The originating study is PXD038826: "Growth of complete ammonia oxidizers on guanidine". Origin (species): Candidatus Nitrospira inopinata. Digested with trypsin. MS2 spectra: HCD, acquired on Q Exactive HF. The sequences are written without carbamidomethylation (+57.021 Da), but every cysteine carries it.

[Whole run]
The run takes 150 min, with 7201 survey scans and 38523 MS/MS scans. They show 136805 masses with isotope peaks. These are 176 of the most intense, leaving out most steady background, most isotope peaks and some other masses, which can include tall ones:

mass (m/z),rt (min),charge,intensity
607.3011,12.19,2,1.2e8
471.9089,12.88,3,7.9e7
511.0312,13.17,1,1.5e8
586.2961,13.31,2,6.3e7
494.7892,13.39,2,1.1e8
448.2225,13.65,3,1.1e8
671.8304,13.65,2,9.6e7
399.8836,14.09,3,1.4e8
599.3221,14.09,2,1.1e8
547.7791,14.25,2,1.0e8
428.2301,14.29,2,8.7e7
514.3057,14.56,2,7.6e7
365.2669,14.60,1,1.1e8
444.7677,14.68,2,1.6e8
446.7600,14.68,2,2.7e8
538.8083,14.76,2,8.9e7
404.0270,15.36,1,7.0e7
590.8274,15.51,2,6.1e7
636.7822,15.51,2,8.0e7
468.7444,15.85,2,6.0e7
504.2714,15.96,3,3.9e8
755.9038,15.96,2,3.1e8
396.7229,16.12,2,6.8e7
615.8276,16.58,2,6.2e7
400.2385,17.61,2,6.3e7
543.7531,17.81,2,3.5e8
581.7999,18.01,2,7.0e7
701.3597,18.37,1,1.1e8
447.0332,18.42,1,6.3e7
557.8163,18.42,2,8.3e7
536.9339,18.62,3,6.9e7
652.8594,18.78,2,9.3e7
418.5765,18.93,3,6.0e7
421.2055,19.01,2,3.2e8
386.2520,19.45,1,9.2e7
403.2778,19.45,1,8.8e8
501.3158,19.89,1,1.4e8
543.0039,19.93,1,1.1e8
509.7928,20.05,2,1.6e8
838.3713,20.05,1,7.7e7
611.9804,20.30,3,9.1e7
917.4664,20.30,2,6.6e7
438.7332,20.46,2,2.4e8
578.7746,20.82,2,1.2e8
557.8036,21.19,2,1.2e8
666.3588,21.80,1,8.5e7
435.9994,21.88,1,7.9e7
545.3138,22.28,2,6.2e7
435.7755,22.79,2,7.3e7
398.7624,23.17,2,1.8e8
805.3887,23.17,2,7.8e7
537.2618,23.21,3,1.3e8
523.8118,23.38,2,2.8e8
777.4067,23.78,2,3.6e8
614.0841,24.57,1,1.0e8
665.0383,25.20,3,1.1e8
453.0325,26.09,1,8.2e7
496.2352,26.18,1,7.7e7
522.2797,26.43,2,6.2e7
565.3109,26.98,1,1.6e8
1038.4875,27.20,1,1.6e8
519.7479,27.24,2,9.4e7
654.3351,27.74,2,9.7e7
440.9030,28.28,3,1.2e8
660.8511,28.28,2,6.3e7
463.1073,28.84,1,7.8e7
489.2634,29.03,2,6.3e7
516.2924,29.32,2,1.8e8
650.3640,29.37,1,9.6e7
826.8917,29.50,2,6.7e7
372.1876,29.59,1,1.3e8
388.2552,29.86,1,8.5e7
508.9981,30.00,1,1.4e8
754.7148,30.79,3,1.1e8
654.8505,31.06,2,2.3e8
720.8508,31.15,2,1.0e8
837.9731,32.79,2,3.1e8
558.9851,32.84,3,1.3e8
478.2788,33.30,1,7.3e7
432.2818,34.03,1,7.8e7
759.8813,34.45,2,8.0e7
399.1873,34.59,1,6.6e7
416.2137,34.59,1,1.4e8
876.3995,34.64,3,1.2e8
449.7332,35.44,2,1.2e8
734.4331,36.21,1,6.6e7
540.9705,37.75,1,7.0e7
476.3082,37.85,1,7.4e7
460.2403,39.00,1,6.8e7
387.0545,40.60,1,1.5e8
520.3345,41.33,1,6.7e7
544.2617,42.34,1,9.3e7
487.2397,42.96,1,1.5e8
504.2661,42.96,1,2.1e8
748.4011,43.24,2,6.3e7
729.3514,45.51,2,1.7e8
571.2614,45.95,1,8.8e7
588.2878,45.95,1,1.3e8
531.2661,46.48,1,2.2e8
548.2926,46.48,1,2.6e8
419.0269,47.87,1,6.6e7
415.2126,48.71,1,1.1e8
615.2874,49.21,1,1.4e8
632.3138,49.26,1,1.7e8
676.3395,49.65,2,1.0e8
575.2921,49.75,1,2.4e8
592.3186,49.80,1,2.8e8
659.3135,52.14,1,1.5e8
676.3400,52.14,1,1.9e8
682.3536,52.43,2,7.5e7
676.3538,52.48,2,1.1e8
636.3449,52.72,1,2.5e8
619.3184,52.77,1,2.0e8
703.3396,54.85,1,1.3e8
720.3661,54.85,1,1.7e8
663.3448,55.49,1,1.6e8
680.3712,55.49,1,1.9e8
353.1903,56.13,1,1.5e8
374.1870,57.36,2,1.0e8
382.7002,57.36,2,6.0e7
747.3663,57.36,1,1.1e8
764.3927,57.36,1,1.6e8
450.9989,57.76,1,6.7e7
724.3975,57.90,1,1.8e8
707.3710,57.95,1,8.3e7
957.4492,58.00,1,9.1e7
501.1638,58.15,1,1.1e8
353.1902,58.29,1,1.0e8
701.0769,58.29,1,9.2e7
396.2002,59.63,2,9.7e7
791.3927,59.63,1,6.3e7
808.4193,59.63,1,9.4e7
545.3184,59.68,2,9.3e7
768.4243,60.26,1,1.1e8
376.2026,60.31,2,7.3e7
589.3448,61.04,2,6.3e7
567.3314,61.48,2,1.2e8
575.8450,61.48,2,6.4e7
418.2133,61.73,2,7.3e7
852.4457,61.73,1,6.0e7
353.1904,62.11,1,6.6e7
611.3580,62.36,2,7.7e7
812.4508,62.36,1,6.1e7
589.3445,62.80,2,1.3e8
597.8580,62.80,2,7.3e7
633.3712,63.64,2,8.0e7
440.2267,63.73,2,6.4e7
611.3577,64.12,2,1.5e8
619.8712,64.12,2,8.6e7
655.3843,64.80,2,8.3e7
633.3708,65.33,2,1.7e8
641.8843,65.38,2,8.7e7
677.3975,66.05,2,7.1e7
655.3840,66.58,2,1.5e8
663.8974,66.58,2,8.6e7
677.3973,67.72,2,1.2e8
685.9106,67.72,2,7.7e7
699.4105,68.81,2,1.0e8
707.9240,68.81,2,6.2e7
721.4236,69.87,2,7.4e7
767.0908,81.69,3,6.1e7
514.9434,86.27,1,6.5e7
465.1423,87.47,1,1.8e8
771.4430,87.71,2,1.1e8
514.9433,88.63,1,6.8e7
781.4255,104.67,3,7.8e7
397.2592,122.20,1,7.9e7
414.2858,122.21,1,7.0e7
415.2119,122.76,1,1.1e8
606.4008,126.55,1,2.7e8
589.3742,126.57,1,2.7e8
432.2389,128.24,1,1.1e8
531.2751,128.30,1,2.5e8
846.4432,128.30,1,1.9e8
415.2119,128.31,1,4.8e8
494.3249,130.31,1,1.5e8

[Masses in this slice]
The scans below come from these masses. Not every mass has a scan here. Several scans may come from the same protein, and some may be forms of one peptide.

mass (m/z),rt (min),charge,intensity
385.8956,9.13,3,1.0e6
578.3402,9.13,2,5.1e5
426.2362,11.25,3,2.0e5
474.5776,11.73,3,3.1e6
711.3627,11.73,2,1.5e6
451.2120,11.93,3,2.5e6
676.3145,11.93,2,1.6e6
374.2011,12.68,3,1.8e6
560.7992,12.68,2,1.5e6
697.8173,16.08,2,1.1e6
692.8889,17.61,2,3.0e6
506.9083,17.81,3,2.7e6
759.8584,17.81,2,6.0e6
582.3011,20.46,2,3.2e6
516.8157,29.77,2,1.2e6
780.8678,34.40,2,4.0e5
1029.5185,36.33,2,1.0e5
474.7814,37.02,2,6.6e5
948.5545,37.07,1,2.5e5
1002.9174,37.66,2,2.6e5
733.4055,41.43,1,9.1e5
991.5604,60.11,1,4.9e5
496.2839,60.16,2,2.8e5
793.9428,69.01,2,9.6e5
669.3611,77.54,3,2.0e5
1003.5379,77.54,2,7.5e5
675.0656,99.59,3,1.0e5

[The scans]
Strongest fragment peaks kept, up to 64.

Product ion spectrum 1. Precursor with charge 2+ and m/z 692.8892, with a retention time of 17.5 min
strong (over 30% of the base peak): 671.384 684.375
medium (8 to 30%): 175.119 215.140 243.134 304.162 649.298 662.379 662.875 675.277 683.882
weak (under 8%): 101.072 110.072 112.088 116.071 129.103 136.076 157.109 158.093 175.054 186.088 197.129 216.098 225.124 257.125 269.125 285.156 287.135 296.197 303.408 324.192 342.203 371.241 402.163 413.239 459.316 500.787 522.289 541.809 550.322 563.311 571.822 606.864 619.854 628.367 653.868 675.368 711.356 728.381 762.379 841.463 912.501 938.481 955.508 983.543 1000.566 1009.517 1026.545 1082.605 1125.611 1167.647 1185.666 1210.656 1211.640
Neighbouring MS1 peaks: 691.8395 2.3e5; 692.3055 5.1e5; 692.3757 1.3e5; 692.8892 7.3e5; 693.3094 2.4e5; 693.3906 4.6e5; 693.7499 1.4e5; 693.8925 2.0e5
Proposed peptide: ELVANINEK(+43.01)RR [0.50]
Protein: DUF1318 domain-containing protein (NITINOP_2602, A0A0S4KYE8, Candidatus Nitrospira), if the peptide is right
Assignments: {"112.088": "Imm-R-NH3", "157.109": "y1-H2O", "158.093": "y1-NH3", "175.119": "y1", "215.140": "a2", "225.124": "b2-H2O", "243.134": "b2", "285.156": "internal-VAN", "324.192": "b3-H2O", "342.203": "b3", "413.239": "b4", "522.289": "y8++", "563.311": "y9-NH3++", "571.822": "y9++", "619.854": "y10-NH3++", "628.367": "y10++", "683.882": "precursor-H2O++", "684.375": "precursor-NH3++", "728.381": "y5-NH3", "841.463": "y6-NH3", "955.508": "y7-NH3", "1026.545": "y8-NH3", "1125.611": "y9-NH3", "1210.656": "b10"}

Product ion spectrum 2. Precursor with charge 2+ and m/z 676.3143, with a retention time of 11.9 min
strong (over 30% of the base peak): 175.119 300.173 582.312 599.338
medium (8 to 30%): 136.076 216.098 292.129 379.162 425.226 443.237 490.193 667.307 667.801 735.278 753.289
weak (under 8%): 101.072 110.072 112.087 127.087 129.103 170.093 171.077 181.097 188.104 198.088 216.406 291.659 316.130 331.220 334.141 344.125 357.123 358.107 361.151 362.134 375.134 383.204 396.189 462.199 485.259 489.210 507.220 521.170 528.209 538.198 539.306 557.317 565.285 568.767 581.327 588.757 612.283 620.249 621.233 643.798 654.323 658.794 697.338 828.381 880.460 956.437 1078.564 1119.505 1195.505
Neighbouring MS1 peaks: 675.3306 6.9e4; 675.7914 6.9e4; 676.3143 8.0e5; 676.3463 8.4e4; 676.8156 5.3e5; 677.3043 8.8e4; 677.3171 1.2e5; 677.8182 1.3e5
Proposed peptide: QSYQMDPGNRR [0.99]
Protein: Delta-aminolevulinic acid dehydratase (hemB, A0A0S4KVS6, Candidatus Nitrospira)
Assignments: {"101.072": "a1", "112.087": "Imm-R-NH3", "136.076": "Imm-Y", "175.119": "y1", "188.104": "a2", "198.088": "b2-H2O", "216.098": "b2", "291.659": "y5-NH3++", "292.129": "internal-YQ", "300.173": "y5++", "331.220": "y2", "361.151": "b3-H2O", "362.134": "b3-NH3", "375.134": "internal-QMD", "379.162": "b3", "425.226": "internal-PGNR", "485.259": "y4-NH3", "489.210": "b4-H2O", "490.193": "b4-NH3", "507.220": "b4", "538.198": "internal-YQMD", "568.767": "y9++", "582.312": "y5-NH3", "599.338": "y5", "612.283": "y10++", "620.249": "b5-H2O", "621.233": "b5-NH3", "667.307": "precursor-H2O++", "667.801": "precursor-NH3++", "697.338": "y6-NH3", "735.278": "b6-H2O", "753.289": "b6", "828.381": "y7-NH3", "956.437": "y8-NH3", "1119.505": "y9-NH3"}

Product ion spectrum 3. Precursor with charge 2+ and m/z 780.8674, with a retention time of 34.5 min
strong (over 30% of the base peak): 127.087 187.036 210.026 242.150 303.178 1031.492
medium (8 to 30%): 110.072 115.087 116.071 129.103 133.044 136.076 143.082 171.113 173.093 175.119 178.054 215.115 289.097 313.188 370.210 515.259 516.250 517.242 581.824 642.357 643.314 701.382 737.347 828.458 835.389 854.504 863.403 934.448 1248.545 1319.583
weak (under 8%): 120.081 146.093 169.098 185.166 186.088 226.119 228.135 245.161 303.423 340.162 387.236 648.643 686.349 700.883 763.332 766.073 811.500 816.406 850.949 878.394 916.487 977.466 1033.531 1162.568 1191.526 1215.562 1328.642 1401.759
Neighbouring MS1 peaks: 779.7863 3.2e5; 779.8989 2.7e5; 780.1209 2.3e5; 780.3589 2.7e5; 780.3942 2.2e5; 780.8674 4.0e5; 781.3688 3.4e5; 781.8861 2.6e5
Proposed peptide: (+43.01)-VVAGCPAGYQPDQR [0.85]
Protein: Ornithine carbamoyltransferase (argF, A0A0S4KX58, Candidatus Nitrospira)
Assignments: {"115.087": "a1", "133.044": "Imm-C(cam)", "136.076": "Imm-Y", "143.082": "b1", "169.098": "internal-PA", "171.113": "internal-VA", "175.119": "y1", "226.119": "internal-QP", "228.135": "internal-VAG", "242.150": "b2", "289.097": "internal-AGC", "303.178": "y2", "313.188": "b3", "370.210": "b4", "515.259": "y4", "516.250": "y9++", "517.242": "internal-PAGYQ", "643.314": "y5", "737.347": "b8-H2O", "863.403": "y7", "934.448": "y8", "1031.492": "y9", "1191.526": "y10", "1248.545": "y11", "1319.583": "y12"}

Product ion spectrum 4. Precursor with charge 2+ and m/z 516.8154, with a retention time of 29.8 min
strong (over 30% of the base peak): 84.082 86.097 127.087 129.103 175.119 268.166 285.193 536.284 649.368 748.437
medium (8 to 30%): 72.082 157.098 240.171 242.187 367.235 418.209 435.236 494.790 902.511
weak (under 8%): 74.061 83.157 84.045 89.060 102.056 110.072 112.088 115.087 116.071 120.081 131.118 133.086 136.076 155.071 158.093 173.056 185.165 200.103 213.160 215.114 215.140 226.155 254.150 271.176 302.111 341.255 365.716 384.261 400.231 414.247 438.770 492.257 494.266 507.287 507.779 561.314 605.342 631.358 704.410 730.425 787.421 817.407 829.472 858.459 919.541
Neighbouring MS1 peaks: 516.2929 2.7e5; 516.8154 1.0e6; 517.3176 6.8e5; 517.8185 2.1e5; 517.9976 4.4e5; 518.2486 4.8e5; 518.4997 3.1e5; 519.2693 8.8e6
Proposed peptide: LK(+43.01)VLTPYR [0.70] or (+43.01)-LKVLTPYR [0.20]
Positional isomers that this scan does not fully resolve.
Protein: Ornithine carbamoyltransferase (argF, A0A0S4KX58, Candidatus Nitrospira)
Assignments (top candidate): {"72.082": "Imm-V", "74.061": "Imm-T", "86.097": "Imm-L/I", "112.088": "Imm-R-NH3", "136.076": "Imm-Y", "158.093": "y1-NH3", "175.119": "y1", "185.165": "internal-VL-CO", "213.160": "internal-VL", "215.140": "internal-LT", "240.171": "b4-H2O++", "268.166": "b2-NH3", "271.176": "internal-K(+43.01)V", "285.193": "b2", "365.716": "y6-H2O++", "367.235": "b3-NH3", "384.261": "b3", "418.209": "y3-NH3", "435.236": "y3", "536.284": "y4", "631.358": "y5-H2O", "649.368": "y5", "730.425": "y6-H2O", "748.437": "y6", "902.511": "y7-NH3", "919.541": "y7"}

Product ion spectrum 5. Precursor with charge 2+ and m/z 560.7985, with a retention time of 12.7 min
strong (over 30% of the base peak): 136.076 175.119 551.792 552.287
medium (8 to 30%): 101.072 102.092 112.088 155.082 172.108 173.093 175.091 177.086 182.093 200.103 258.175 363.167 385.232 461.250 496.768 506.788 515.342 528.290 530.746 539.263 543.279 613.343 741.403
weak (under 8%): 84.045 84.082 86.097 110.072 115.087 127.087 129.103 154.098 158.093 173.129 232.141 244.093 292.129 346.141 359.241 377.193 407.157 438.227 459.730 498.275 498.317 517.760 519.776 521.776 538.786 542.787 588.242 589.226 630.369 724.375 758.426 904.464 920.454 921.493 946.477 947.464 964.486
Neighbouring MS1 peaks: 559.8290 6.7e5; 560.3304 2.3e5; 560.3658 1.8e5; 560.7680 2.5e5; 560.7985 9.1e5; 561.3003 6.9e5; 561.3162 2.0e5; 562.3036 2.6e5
Proposed peptide: QAYQDIARR [0.90]
Protein: DUF1318 domain-containing protein (NITINOP_2602, A0A0S4KYE8, Candidatus Nitrospira)
Assignments: {"84.045": "Imm-Q-NH3", "86.097": "Imm-L/I", "101.072": "a1", "112.088": "Imm-R-NH3", "136.076": "Imm-Y", "158.093": "y1-NH3", "172.108": "a2", "175.119": "y1", "182.093": "b2-H2O", "200.103": "b2", "244.093": "internal-QD", "258.175": "y4++", "292.129": "internal-YQ", "346.141": "b3-NH3", "363.167": "b3", "385.232": "y3-NH3", "407.157": "internal-YQD", "461.250": "y7++", "496.768": "y8++", "498.317": "y4-NH3", "515.342": "y4", "551.792": "precursor-H2O++", "552.287": "precursor-NH3++", "588.242": "b5-H2O", "589.226": "b5-NH3", "613.343": "y5-NH3", "630.369": "y5", "741.403": "y6-NH3", "758.426": "y6", "904.464": "y7-NH3", "921.493": "y7", "946.477": "b8"}

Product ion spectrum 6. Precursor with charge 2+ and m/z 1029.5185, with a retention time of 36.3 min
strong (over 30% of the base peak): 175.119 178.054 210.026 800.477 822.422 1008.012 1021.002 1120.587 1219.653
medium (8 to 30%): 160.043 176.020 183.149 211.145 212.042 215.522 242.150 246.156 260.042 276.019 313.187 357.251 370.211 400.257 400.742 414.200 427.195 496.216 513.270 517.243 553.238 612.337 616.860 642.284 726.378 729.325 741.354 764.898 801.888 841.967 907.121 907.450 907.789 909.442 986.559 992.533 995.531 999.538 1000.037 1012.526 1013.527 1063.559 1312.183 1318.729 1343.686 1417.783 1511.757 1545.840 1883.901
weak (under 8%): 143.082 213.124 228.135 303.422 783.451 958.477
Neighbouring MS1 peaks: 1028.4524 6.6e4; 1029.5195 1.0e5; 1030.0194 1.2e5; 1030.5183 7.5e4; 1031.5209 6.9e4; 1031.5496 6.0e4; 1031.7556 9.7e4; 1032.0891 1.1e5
Proposed peptide: (+43.01)-VVAGCPAGYQPDQRVIER [0.40]
Protein: Ornithine carbamoyltransferase (argF, A0A0S4KX58, Candidatus Nitrospira), if the peptide is right
Assignments: {"143.082": "b1", "175.119": "y1", "228.135": "internal-VAG", "242.150": "b2", "313.187": "b3", "370.211": "b4", "517.243": "internal-PAGYQ", "764.898": "y13++", "783.451": "y6-NH3", "800.477": "y6", "958.477": "y17++", "995.531": "y8-NH3", "1021.002": "precursor-NH3++", "1511.757": "y13-NH3", "1883.901": "b17"}

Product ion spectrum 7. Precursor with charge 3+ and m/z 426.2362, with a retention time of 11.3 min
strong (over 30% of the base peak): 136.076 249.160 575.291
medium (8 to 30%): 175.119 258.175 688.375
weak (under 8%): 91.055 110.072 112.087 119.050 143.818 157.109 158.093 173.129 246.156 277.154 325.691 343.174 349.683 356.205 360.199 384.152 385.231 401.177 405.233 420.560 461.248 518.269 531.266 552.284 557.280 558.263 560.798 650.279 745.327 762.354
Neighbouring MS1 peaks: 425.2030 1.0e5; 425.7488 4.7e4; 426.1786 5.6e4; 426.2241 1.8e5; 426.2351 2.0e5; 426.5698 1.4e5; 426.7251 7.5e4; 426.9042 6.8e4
Compared with scan 5, this peptide measures about 156.10 Da heavier. The peaks in common include scan 5's y1, y4++ and y7++. Moved by the same mass: that scan's b2 to 356.205 (b3 here).
Proposed peptide: RQAYQDIARR [0.90]
Protein: DUF1318 domain-containing protein (NITINOP_2602, A0A0S4KYE8, Candidatus Nitrospira)
Assignments: {"112.087": "Imm-R-NH3", "136.076": "Imm-Y", "157.109": "y1-H2O", "158.093": "y1-NH3", "175.119": "y1", "258.175": "y4++", "356.205": "b3", "385.231": "y3-NH3", "420.560": "precursor-NH3+++", "461.248": "y7++", "552.284": "y9-NH3++", "560.798": "y9++", "745.327": "b6-NH3", "762.354": "b6"}

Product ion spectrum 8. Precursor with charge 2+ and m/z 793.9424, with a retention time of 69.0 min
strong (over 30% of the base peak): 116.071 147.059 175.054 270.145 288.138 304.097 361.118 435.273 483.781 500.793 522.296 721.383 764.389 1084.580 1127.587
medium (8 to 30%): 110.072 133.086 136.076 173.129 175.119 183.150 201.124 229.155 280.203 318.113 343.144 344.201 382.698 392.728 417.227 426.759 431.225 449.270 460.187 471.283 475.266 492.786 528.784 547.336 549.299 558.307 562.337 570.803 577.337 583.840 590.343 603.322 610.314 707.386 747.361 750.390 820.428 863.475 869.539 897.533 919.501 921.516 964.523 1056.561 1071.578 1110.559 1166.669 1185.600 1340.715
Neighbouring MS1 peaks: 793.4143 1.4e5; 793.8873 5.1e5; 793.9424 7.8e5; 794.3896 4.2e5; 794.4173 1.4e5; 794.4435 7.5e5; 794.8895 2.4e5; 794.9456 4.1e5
Proposed peptide: unassigned

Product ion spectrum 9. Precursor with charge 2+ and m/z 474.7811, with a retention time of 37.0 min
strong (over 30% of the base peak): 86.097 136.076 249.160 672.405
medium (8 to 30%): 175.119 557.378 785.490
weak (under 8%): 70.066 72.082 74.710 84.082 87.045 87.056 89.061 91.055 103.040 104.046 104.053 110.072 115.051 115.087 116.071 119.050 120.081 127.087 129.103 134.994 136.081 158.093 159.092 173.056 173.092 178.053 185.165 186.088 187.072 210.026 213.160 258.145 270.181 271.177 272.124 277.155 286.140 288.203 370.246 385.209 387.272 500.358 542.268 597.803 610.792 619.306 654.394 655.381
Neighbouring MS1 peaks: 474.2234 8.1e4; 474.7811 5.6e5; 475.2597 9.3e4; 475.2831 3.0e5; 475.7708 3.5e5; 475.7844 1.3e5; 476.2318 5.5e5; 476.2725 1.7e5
Proposed peptide: YLDGIVIR [0.99]
Protein: Ornithine carbamoyltransferase (argF, A0A0S4KX58, Candidatus Nitrospira)
Assignments: {"72.082": "Imm-V", "86.097": "Imm-L/I", "136.076": "Imm-Y", "158.093": "y1-NH3", "173.056": "internal-DG", "175.119": "y1", "185.165": "internal-IV-CO", "213.160": "internal-IV", "249.160": "a2", "270.181": "internal-GIV", "271.177": "y2-NH3", "277.155": "b2", "286.140": "internal-LDG", "288.203": "y2", "370.246": "y3-NH3", "385.209": "internal-DGIV", "387.272": "y3", "500.358": "y4", "557.378": "y5", "654.394": "y6-H2O", "655.381": "y6-NH3", "672.405": "y6", "785.490": "y7"}

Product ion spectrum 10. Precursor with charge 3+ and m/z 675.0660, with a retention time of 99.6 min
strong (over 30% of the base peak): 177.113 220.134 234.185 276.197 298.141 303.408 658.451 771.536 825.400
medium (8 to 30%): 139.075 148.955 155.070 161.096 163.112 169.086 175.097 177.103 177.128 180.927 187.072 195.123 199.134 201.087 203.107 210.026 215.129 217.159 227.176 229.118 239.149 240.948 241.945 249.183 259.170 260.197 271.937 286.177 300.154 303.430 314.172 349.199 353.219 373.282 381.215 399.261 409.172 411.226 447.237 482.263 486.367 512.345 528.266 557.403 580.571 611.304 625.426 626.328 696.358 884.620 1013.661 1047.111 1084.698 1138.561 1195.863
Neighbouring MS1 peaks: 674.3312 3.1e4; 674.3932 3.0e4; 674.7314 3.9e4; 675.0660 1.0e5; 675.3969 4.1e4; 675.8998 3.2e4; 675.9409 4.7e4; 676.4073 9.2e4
Proposed peptide: EGIVEPAELAELITALLLK as its M+1 isotope [0.99]
Protein: Putative Thioredoxin (NITINOP_0520, A0A0S4KQN6, Candidatus Nitrospira)
Assignments: {"187.072": "b2", "260.197": "y2", "286.177": "internal-ITA", "298.141": "internal-EPA", "300.154": "b3", "314.172": "internal-AEL", "373.282": "y3", "381.215": "b4-H2O", "399.261": "internal-LITA", "411.226": "internal-PAEL", "482.263": "internal-PAELA", "486.367": "y4", "528.266": "b5", "557.403": "y5", "611.304": "internal-PAELAE", "658.451": "y6", "696.358": "b7", "771.536": "y7", "825.400": "b8", "884.620": "y8", "1013.661": "y9", "1084.698": "y10", "1138.561": "b11"}

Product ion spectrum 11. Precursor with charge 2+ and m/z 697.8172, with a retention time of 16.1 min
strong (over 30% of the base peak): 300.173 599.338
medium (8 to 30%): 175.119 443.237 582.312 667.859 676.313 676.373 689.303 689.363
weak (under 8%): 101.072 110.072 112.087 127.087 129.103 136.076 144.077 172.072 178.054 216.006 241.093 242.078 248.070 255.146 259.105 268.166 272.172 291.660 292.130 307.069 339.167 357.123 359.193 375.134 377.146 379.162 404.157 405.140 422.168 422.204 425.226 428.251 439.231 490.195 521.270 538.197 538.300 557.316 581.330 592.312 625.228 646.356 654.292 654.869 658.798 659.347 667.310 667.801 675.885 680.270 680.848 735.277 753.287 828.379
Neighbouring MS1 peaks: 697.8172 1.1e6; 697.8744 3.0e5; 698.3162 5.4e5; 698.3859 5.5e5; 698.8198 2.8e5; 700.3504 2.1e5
Compared with scan 2, the neutral mass is about 43.01 Da heavier. Shared peaks include scan 2's y1, y5 and y5++. Shifted by that mass: that scan's b2 to 259.105, b3 to 422.168.
Proposed peptide: (+43.01)-QSYQMDPGNRR [0.90]
Protein: Delta-aminolevulinic acid dehydratase (hemB, A0A0S4KVS6, Candidatus Nitrospira)
Assignments: {"101.072": "Imm-Q", "112.087": "Imm-R-NH3", "136.076": "Imm-Y", "144.077": "a1", "172.072": "b1", "175.119": "y1", "241.093": "b2-H2O", "242.078": "b2-NH3", "259.105": "b2", "291.660": "y5-NH3++", "292.130": "internal-YQ", "300.173": "y5++", "375.134": "internal-QMD", "379.162": "internal-SYQ", "404.157": "b3-H2O", "405.140": "b3-NH3", "422.168": "b3", "425.226": "internal-PGNR", "538.197": "internal-YQMD", "582.312": "y5-NH3", "599.338": "y5", "689.303": "precursor-NH3++", "828.379": "y7-NH3"}

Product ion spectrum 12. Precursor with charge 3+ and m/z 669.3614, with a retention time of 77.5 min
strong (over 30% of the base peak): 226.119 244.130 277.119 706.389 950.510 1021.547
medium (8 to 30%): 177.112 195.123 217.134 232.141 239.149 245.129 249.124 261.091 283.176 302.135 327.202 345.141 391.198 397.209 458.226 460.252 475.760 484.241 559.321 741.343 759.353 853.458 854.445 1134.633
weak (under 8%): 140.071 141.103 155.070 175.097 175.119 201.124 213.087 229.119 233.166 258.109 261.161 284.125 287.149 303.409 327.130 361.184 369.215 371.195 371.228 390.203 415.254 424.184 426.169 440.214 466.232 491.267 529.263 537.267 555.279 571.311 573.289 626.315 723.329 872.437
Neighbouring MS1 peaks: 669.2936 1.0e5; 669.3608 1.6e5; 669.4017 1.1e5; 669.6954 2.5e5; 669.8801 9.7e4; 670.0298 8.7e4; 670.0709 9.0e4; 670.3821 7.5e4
Proposed peptide: ETALSAADLIAPFFVVEGR [0.99]
Protein: Delta-aminolevulinic acid dehydratase (hemB, A0A0S4KVS6, Candidatus Nitrospira)
Assignments: {"175.119": "y1", "201.124": "internal-LS", "213.087": "b2-H2O", "217.134": "internal-PF-CO", "229.119": "internal-DL", "232.141": "y2", "245.129": "internal-PF", "258.109": "internal-AAD", "284.125": "b3-H2O", "302.135": "b3", "345.141": "internal-SAAD", "361.184": "y3", "371.195": "internal-AADL", "397.209": "b4-H2O", "460.252": "y4", "475.760": "y8++", "484.241": "b5-H2O", "491.267": "internal-PFFV", "555.279": "b6-H2O", "559.321": "y5", "573.289": "b6", "626.315": "b7-H2O", "706.389": "y6", "741.343": "b8-H2O", "759.353": "b8", "853.458": "y7", "872.437": "b9", "950.510": "y8", "1021.547": "y9", "1134.633": "y10"}

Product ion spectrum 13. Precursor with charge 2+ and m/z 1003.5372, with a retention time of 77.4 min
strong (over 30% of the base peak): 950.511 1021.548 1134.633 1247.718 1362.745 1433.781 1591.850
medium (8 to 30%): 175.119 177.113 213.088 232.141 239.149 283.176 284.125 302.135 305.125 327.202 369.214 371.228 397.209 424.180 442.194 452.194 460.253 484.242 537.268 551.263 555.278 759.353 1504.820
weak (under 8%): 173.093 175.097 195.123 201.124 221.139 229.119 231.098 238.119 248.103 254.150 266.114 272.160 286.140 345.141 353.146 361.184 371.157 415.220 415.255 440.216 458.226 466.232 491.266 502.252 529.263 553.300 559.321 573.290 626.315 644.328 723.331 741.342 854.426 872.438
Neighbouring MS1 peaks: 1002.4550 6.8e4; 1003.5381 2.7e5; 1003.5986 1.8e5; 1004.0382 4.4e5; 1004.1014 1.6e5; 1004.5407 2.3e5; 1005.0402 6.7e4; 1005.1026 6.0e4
The same neutral mass as scan 12, at another charge and at about the same time. Recurring here: scan 12's y1, y2, y3, y4, y5, y8, y9 and y10.
Proposed peptide: ETALSAADLIAPFFVVEGR [0.99]
Protein: Delta-aminolevulinic acid dehydratase (hemB, A0A0S4KVS6, Candidatus Nitrospira)
Assignments: {"173.093": "internal-TA", "175.119": "y1", "201.124": "internal-LS", "213.088": "b2-H2O", "229.119": "internal-DL", "231.098": "b2", "232.141": "y2", "254.150": "internal-ALS-H2O", "272.160": "internal-ALS", "284.125": "b3-H2O", "286.140": "internal-VEG", "302.135": "b3", "345.141": "internal-SAAD", "361.184": "y3", "397.209": "b4-H2O", "415.220": "b4", "460.253": "y4", "484.242": "b5-H2O", "491.266": "internal-PFFV", "502.252": "b5", "555.278": "b6-H2O", "559.321": "y5", "573.290": "b6", "626.315": "b7-H2O", "644.328": "b7", "741.342": "b8-H2O", "759.353": "b8", "854.426": "b9-H2O", "872.438": "b9", "950.511": "y8", "1021.548": "y9", "1134.633": "y10", "1247.718": "y11", "1362.745": "y12", "1433.781": "y13", "1504.820": "y14", "1591.850": "y15"}

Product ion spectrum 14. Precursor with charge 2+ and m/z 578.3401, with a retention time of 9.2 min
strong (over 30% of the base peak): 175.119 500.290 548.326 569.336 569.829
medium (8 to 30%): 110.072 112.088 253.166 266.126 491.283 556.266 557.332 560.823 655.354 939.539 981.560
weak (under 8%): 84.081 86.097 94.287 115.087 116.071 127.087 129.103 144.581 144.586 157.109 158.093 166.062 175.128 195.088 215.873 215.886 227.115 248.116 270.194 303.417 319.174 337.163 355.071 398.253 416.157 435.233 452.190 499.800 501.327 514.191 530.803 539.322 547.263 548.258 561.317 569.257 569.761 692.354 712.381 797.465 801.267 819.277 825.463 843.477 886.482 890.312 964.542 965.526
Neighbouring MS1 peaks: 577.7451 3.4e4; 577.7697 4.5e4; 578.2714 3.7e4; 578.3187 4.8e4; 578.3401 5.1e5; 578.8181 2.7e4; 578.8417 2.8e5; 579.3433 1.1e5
Proposed peptide: LRQQEGLRR [0.95]
Protein: Delta-aminolevulinic acid dehydratase (hemB, A0A0S4KVS6, Candidatus Nitrospira)
Assignments: {"86.097": "Imm-L/I", "112.088": "Imm-R-NH3", "157.109": "y1-H2O", "158.093": "y1-NH3", "175.119": "y1", "253.166": "b2-NH3", "270.194": "b2", "319.174": "b5-H2O++", "398.253": "b3", "435.233": "y7-NH3++", "491.283": "b8++", "501.327": "y4", "569.336": "precursor-H2O++", "569.829": "precursor-NH3++", "655.354": "b5", "712.381": "b6", "797.465": "a7", "825.463": "b7", "886.482": "y7", "964.542": "b8-NH3", "981.560": "b8"}

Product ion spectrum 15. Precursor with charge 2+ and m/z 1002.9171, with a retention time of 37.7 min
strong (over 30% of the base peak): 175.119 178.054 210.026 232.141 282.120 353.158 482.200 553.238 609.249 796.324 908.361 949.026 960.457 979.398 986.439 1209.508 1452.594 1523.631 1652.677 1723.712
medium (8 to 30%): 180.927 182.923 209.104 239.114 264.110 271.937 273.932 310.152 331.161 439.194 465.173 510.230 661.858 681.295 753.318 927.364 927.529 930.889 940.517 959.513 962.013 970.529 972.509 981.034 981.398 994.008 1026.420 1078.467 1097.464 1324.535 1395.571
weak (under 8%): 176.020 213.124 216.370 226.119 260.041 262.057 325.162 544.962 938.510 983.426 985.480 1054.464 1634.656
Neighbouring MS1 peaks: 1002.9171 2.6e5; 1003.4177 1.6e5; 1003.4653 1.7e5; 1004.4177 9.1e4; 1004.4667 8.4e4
Proposed peptide: (+43.01)-THAEAGADMVAPSDMMDGR [0.90]
Protein: Delta-aminolevulinic acid dehydratase (hemB, A0A0S4KVS6, Candidatus Nitrospira)
Assignments: {"175.119": "y1", "209.104": "internal-HA", "232.141": "y2", "264.110": "b2-H2O", "282.120": "b2", "325.162": "a3", "353.158": "b3", "482.200": "b4", "553.238": "b5", "609.249": "y5", "681.295": "b7", "753.318": "y15-H2O++", "796.324": "b8", "908.361": "y8", "927.364": "b9", "930.889": "y18++", "979.398": "y9", "1078.467": "y10", "1097.464": "b11", "1209.508": "y11", "1324.535": "y12", "1395.571": "y13", "1452.594": "y14", "1523.631": "y15", "1634.656": "y16-H2O", "1652.677": "y16", "1723.712": "y17"}

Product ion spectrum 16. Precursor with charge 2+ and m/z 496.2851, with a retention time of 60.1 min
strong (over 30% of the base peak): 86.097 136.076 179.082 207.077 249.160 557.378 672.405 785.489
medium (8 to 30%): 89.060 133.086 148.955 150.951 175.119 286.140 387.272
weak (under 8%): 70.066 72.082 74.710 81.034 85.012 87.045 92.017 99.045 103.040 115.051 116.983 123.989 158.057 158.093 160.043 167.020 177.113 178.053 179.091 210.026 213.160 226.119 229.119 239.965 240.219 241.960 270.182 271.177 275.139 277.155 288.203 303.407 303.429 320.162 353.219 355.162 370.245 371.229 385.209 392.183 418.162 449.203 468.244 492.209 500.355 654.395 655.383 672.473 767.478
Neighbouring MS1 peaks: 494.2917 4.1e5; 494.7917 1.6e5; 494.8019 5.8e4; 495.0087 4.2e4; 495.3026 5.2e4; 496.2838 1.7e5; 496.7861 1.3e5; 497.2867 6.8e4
Relative to scan 9, the neutral mass is about 43.01 Da heavier. Recurring here: that scan's y1, y2, y3, y4, y5, y6 and y7. Shifted by that mass: that scan's b2 to 320.162.
Proposed peptide: (+43.01)-YLDGIVIR [0.85]
Protein: Ornithine carbamoyltransferase (argF, A0A0S4KX58, Candidatus Nitrospira)
Assignments: {"72.082": "Imm-V", "86.097": "Imm-L/I", "136.076": "Imm-Y", "158.093": "y1-NH3", "175.119": "y1", "179.082": "a1", "207.077": "b1", "213.160": "internal-IV", "229.119": "internal-LD", "270.182": "internal-GIV", "271.177": "y2-NH3", "286.140": "internal-LDG", "288.203": "y2", "320.162": "b2", "370.245": "y3-NH3", "385.209": "internal-DGIV", "387.272": "y3", "492.209": "b4", "500.355": "y4", "557.378": "y5", "654.395": "y6-H2O", "655.383": "y6-NH3", "672.405": "y6", "767.478": "y7-H2O", "785.489": "y7"}

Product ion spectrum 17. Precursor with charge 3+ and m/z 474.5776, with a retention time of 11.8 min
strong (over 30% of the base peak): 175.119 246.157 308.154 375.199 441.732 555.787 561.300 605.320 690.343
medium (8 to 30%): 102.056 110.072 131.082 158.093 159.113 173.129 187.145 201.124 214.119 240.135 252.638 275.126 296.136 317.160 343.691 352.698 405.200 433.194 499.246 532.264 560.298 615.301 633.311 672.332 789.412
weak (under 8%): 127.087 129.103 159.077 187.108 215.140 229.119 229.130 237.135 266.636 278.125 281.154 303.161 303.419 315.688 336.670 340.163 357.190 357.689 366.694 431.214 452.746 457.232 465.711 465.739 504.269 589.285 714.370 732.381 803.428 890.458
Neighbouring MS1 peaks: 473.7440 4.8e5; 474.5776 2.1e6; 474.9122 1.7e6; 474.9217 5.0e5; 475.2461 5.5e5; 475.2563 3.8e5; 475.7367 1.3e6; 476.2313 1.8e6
Proposed peptide: SAHHVTVESVEAR [0.99]
Protein: Uncharacterized protein (NITINOP_0331, A0A0S4KSM0, Candidatus Nitrospira)
Assignments: {"102.056": "Imm-E", "110.072": "Imm-H", "131.082": "a2", "158.093": "y1-NH3", "159.077": "b2", "159.113": "internal-SV-CO", "173.129": "internal-VT-CO", "175.119": "y1", "187.108": "internal-SV", "201.124": "internal-VT", "229.119": "internal-VE", "229.130": "y2-NH3", "237.135": "internal-HV", "246.157": "y2", "266.636": "b5++", "275.126": "internal-HH", "278.125": "b3-H2O", "281.154": "y5++", "296.136": "b3", "308.154": "b6-H2O++", "317.160": "b6++", "336.670": "y6-H2O++", "357.190": "y3-H2O", "357.689": "b7-H2O++", "366.694": "b7++", "375.199": "y3", "405.200": "a4", "431.214": "b8++", "433.194": "b4", "504.269": "a5", "532.264": "b5", "561.300": "y5", "605.320": "a6", "615.301": "b6-H2O", "633.311": "b6", "672.332": "y6-H2O", "690.343": "y6", "714.370": "b7-H2O", "732.381": "b7", "789.412": "y7", "890.458": "y8"}

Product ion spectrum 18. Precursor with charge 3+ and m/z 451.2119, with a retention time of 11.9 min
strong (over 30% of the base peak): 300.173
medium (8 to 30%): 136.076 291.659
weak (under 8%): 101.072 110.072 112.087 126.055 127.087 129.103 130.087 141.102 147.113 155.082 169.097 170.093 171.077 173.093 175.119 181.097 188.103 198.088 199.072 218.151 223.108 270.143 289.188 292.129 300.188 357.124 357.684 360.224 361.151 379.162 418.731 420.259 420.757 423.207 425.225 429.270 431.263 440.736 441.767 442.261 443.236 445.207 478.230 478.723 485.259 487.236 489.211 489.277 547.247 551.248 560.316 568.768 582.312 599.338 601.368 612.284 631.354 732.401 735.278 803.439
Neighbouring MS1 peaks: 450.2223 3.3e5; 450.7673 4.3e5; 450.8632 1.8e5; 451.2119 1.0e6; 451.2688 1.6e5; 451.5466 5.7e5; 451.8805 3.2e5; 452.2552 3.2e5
Same neutral mass as scan 2, at another charge and at about the same time. Shared peaks include scan 2's b3, y1, y5, y5++, y9++ and y10++.
Proposed peptide: QSYQMDPGNRR [0.99]
Protein: Delta-aminolevulinic acid dehydratase (hemB, A0A0S4KVS6, Candidatus Nitrospira)
Assignments: {"101.072": "a1", "112.087": "Imm-R-NH3", "127.087": "internal-PG-CO", "136.076": "Imm-Y", "155.082": "internal-PG", "175.119": "y1", "188.103": "a2", "198.088": "b2-H2O", "199.072": "b2-NH3", "291.659": "y5-NH3++", "292.129": "internal-YQ", "300.173": "y5++", "357.684": "y6++", "361.151": "b3-H2O", "379.162": "b3", "423.207": "y7++", "425.225": "internal-PGNR", "445.207": "precursor-H2O+++", "478.230": "y8-H2O++", "478.723": "y8-NH3++", "485.259": "y4-NH3", "487.236": "y8++", "489.211": "b4-H2O", "568.768": "y9++", "582.312": "y5-NH3", "599.338": "y5", "612.284": "y10++", "735.278": "b6-H2O"}

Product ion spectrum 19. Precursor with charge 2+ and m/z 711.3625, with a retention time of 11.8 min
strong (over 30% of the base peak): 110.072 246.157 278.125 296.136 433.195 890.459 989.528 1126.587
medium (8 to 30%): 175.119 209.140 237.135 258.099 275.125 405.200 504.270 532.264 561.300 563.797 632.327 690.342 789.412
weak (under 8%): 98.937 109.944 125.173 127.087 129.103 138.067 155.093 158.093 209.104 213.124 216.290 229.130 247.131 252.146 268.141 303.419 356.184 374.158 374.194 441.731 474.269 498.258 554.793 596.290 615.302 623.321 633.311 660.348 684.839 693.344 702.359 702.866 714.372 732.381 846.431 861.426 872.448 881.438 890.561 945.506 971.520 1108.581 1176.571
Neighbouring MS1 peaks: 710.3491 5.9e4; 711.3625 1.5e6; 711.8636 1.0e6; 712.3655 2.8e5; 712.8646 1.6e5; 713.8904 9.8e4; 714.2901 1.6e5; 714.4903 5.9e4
Same neutral mass as scan 17, in a different charge state and at about the same time. Recurring here: scan 17's b6, b7, y1, y2, y5, y6, y7 and y8.
Proposed peptide: SAHHVTVESVEAR [0.99]
Protein: Uncharacterized protein (NITINOP_0331, A0A0S4KSM0, Candidatus Nitrospira)
Assignments: {"110.072": "Imm-H", "158.093": "y1-NH3", "175.119": "y1", "209.104": "internal-AH", "209.140": "internal-HV-CO", "229.130": "y2-NH3", "237.135": "internal-HV", "246.157": "y2", "247.131": "internal-HH-CO", "268.141": "a3", "275.125": "internal-HH", "278.125": "b3-H2O", "296.136": "b3", "374.194": "internal-HHV", "405.200": "a4", "433.195": "b4", "474.269": "y4", "504.270": "a5", "532.264": "b5", "554.793": "y10-H2O++", "561.300": "y5", "563.797": "y10++", "615.302": "b6-H2O", "623.321": "y11-H2O++", "632.327": "y11++", "633.311": "b6", "690.342": "y6", "702.359": "precursor-H2O++", "702.866": "precursor-H2O++ iso1", "714.372": "b7-H2O", "732.381": "b7", "789.412": "y7", "861.426": "b8", "872.448": "y8-H2O", "890.459": "y8", "971.520": "y9-H2O", "989.528": "y9", "1108.581": "y10-H2O", "1126.587": "y10", "1176.571": "b11"}

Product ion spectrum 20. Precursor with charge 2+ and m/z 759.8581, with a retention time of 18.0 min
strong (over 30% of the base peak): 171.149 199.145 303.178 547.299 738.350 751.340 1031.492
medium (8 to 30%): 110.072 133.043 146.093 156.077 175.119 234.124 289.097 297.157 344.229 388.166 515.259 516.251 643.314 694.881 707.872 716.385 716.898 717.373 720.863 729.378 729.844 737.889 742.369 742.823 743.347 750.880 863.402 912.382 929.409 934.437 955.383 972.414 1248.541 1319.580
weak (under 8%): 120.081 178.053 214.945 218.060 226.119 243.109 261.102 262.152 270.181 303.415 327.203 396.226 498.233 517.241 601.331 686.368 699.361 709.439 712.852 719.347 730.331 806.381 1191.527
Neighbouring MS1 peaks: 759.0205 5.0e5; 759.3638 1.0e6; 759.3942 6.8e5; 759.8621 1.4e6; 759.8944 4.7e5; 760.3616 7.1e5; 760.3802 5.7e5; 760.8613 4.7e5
Proposed peptide: VVAGCPAGYQPDQR as its M+1 isotope [0.90]
Protein: Ornithine carbamoyltransferase (argF, A0A0S4KX58, Candidatus Nitrospira)
Assignments: {"133.043": "Imm-C(cam)", "171.149": "a2", "175.119": "y1", "199.145": "b2", "226.119": "internal-PAG", "270.181": "b3", "289.097": "internal-AGC", "303.178": "y2", "327.203": "b4", "388.166": "internal-VAGC", "498.233": "y4-NH3", "515.259": "y4", "516.251": "y9++", "517.241": "internal-PAGYQ", "643.314": "y5", "806.381": "y6", "863.402": "y7", "934.437": "y8", "1031.492": "y9", "1191.527": "y10", "1248.541": "y11", "1319.580": "y12"}

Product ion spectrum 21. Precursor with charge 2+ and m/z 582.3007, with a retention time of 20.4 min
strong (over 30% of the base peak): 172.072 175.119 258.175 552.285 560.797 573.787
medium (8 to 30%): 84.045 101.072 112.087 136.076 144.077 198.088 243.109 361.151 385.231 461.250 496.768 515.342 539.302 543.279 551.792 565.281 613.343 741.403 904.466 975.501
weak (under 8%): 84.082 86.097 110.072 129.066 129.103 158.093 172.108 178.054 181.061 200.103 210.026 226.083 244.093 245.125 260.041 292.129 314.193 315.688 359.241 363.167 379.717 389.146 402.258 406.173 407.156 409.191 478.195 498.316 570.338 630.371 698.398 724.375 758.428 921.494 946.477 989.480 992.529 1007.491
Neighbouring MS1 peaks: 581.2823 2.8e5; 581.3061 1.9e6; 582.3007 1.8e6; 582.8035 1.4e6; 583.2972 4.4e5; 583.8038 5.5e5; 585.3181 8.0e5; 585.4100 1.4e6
Against scan 5, this peptide measures about 43.00 Da heavier. Shared peaks include that scan's y1, y4, y4++, y5, y6, y7, y7++ and y8++. Shifted by that mass: that scan's b2 to 243.109, b3 to 406.173, b8 to 989.480.
Proposed peptide: (+43.01)-QAYQDIARR [0.85]
Protein: DUF1318 domain-containing protein (NITINOP_2602, A0A0S4KYE8, Candidatus Nitrospira)
Assignments: {"84.045": "Imm-Q-NH3", "86.097": "Imm-L/I", "101.072": "Imm-Q", "112.087": "Imm-R-NH3", "136.076": "Imm-Y", "144.077": "a1", "158.093": "y1-NH3", "172.072": "b1", "175.119": "y1", "226.083": "b2-NH3", "243.109": "b2", "244.093": "internal-QD", "258.175": "y4++", "292.129": "internal-YQ", "314.193": "y2-NH3", "315.688": "y5++", "363.167": "internal-AYQ", "379.717": "y6++", "385.231": "y3-NH3", "389.146": "b3-NH3", "402.258": "y3", "406.173": "b3", "407.156": "internal-YQD", "461.250": "y7++", "478.195": "internal-AYQD", "496.768": "y8++", "498.316": "y4-NH3", "515.342": "y4", "573.787": "precursor-NH3++", "613.343": "y5-NH3", "630.371": "y5", "741.403": "y6-NH3", "758.428": "y6", "904.466": "y7-NH3", "921.494": "y7", "975.501": "y8-NH3", "989.480": "b8", "992.529": "y8"}

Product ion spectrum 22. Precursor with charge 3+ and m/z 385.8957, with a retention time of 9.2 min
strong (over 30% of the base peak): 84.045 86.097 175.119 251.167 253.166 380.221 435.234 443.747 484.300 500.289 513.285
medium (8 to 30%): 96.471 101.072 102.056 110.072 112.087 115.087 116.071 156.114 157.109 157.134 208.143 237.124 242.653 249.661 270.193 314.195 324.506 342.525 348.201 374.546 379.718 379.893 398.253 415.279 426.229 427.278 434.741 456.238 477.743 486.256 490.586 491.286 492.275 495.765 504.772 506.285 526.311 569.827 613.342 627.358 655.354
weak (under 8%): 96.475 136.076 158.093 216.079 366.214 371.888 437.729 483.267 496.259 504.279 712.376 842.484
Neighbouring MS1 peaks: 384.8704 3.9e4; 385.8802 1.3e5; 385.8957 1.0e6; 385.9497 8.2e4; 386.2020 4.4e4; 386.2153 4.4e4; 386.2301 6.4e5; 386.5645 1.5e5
Same neutral mass as scan 14, at another charge and at about the same time. The peaks in common include scan 14's b2, b3, b5, b6, b8++ and y1.
Proposed peptide: LRQQEGLRR [0.99]
Protein: Delta-aminolevulinic acid dehydratase (hemB, A0A0S4KVS6, Candidatus Nitrospira)
Assignments: {"84.045": "Imm-E-H2O", "86.097": "Imm-L/I", "101.072": "Imm-Q", "102.056": "Imm-E", "112.087": "Imm-R-NH3", "157.109": "y1-H2O", "158.093": "y1-NH3", "175.119": "y1", "242.653": "y4-NH3++", "251.167": "y4++", "253.166": "b2-NH3", "270.193": "b2", "314.195": "y2-NH3", "348.201": "y8+++", "379.718": "y6++", "379.893": "precursor-H2O+++", "380.221": "precursor-NH3+++", "398.253": "b3", "427.278": "y3-NH3", "434.741": "y7-H2O++", "435.234": "y7-NH3++", "443.747": "y7++", "484.300": "y4-NH3", "491.286": "b8++", "513.285": "y8-NH3++", "526.311": "b4", "613.342": "y5-NH3", "627.358": "a5", "655.354": "b5", "712.376": "b6"}

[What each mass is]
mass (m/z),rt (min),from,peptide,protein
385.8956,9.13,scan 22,LRQQEGLRR,hemB
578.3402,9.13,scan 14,LRQQEGLRR,hemB
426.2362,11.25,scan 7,RQAYQDIARR,DUF1318 domain-containing protein (A0A0S4KYE8)
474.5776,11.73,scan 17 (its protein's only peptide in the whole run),SAHHVTVESVEAR,Uncharacterized protein (A0A0S4KSM0) (rests on one peptide)
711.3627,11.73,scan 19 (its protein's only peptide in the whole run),SAHHVTVESVEAR,Uncharacterized protein (A0A0S4KSM0) (rests on one peptide)
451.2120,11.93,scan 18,QSYQMDPGNRR,hemB
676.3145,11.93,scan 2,QSYQMDPGNRR,hemB
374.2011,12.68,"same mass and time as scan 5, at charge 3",QAYQDIARR,DUF1318 domain-containing protein (A0A0S4KYE8)
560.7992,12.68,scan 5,QAYQDIARR,DUF1318 domain-containing protein (A0A0S4KYE8)
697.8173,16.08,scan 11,(+43.01)-QSYQMDPGNRR,hemB
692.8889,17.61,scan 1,ELVANINEK(+43.01)RR (only a guess),"DUF1318 domain-containing protein (A0A0S4KYE8), if the peptide is right"
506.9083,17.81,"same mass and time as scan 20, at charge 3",VVAGCPAGYQPDQR as its M+1 isotope,argF
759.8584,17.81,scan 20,VVAGCPAGYQPDQR as its M+1 isotope,argF
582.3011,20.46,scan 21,(+43.01)-QAYQDIARR,DUF1318 domain-containing protein (A0A0S4KYE8)
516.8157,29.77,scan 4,LK(+43.01)VLTPYR (site uncertain),argF
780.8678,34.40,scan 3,(+43.01)-VVAGCPAGYQPDQR,argF
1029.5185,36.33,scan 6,(+43.01)-VVAGCPAGYQPDQRVIER (only a guess),"argF, if the peptide is right"
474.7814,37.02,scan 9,YLDGIVIR,argF
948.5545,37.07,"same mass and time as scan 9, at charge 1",YLDGIVIR,argF
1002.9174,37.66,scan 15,(+43.01)-THAEAGADMVAPSDMMDGR,hemB
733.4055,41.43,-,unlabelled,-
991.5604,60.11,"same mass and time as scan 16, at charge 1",(+43.01)-YLDGIVIR,argF
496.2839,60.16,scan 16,(+43.01)-YLDGIVIR,argF
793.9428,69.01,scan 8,unlabelled,-
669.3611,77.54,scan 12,ETALSAADLIAPFFVVEGR,hemB
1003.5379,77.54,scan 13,ETALSAADLIAPFFVVEGR,hemB
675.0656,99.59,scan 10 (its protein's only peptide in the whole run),EGIVEPAELAELITALLLK as its M+1 isotope,Putative Thioredoxin (A0A0S4KQN6) (rests on one peptide)

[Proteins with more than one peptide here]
- Scans 2, 11, 12, 13, 14, 15, 18 and 22: 4 peptides of Delta-aminolevulinic acid dehydratase (hemB, A0A0S4KVS6, Candidatus Nitrospira). These scans cover residues 11-19, 23-41, 153-171 and 218-228 of its 323 residues.
- Scans 3, 4, 9, 16 and 20: 3 peptides of Ornithine carbamoyltransferase (argF, A0A0S4KX58, Candidatus Nitrospira). These scans cover residues 109-116, 190-203 and 253-260 of its 324 residues. Scan 6 may belong here too.
- Scans 5, 7 and 21: 2 peptides of DUF1318 domain-containing protein (NITINOP_2602, A0A0S4KYE8, Candidatus Nitrospira). These scans cover residues 67-76 of its 111 residues. Scan 1 may belong here too.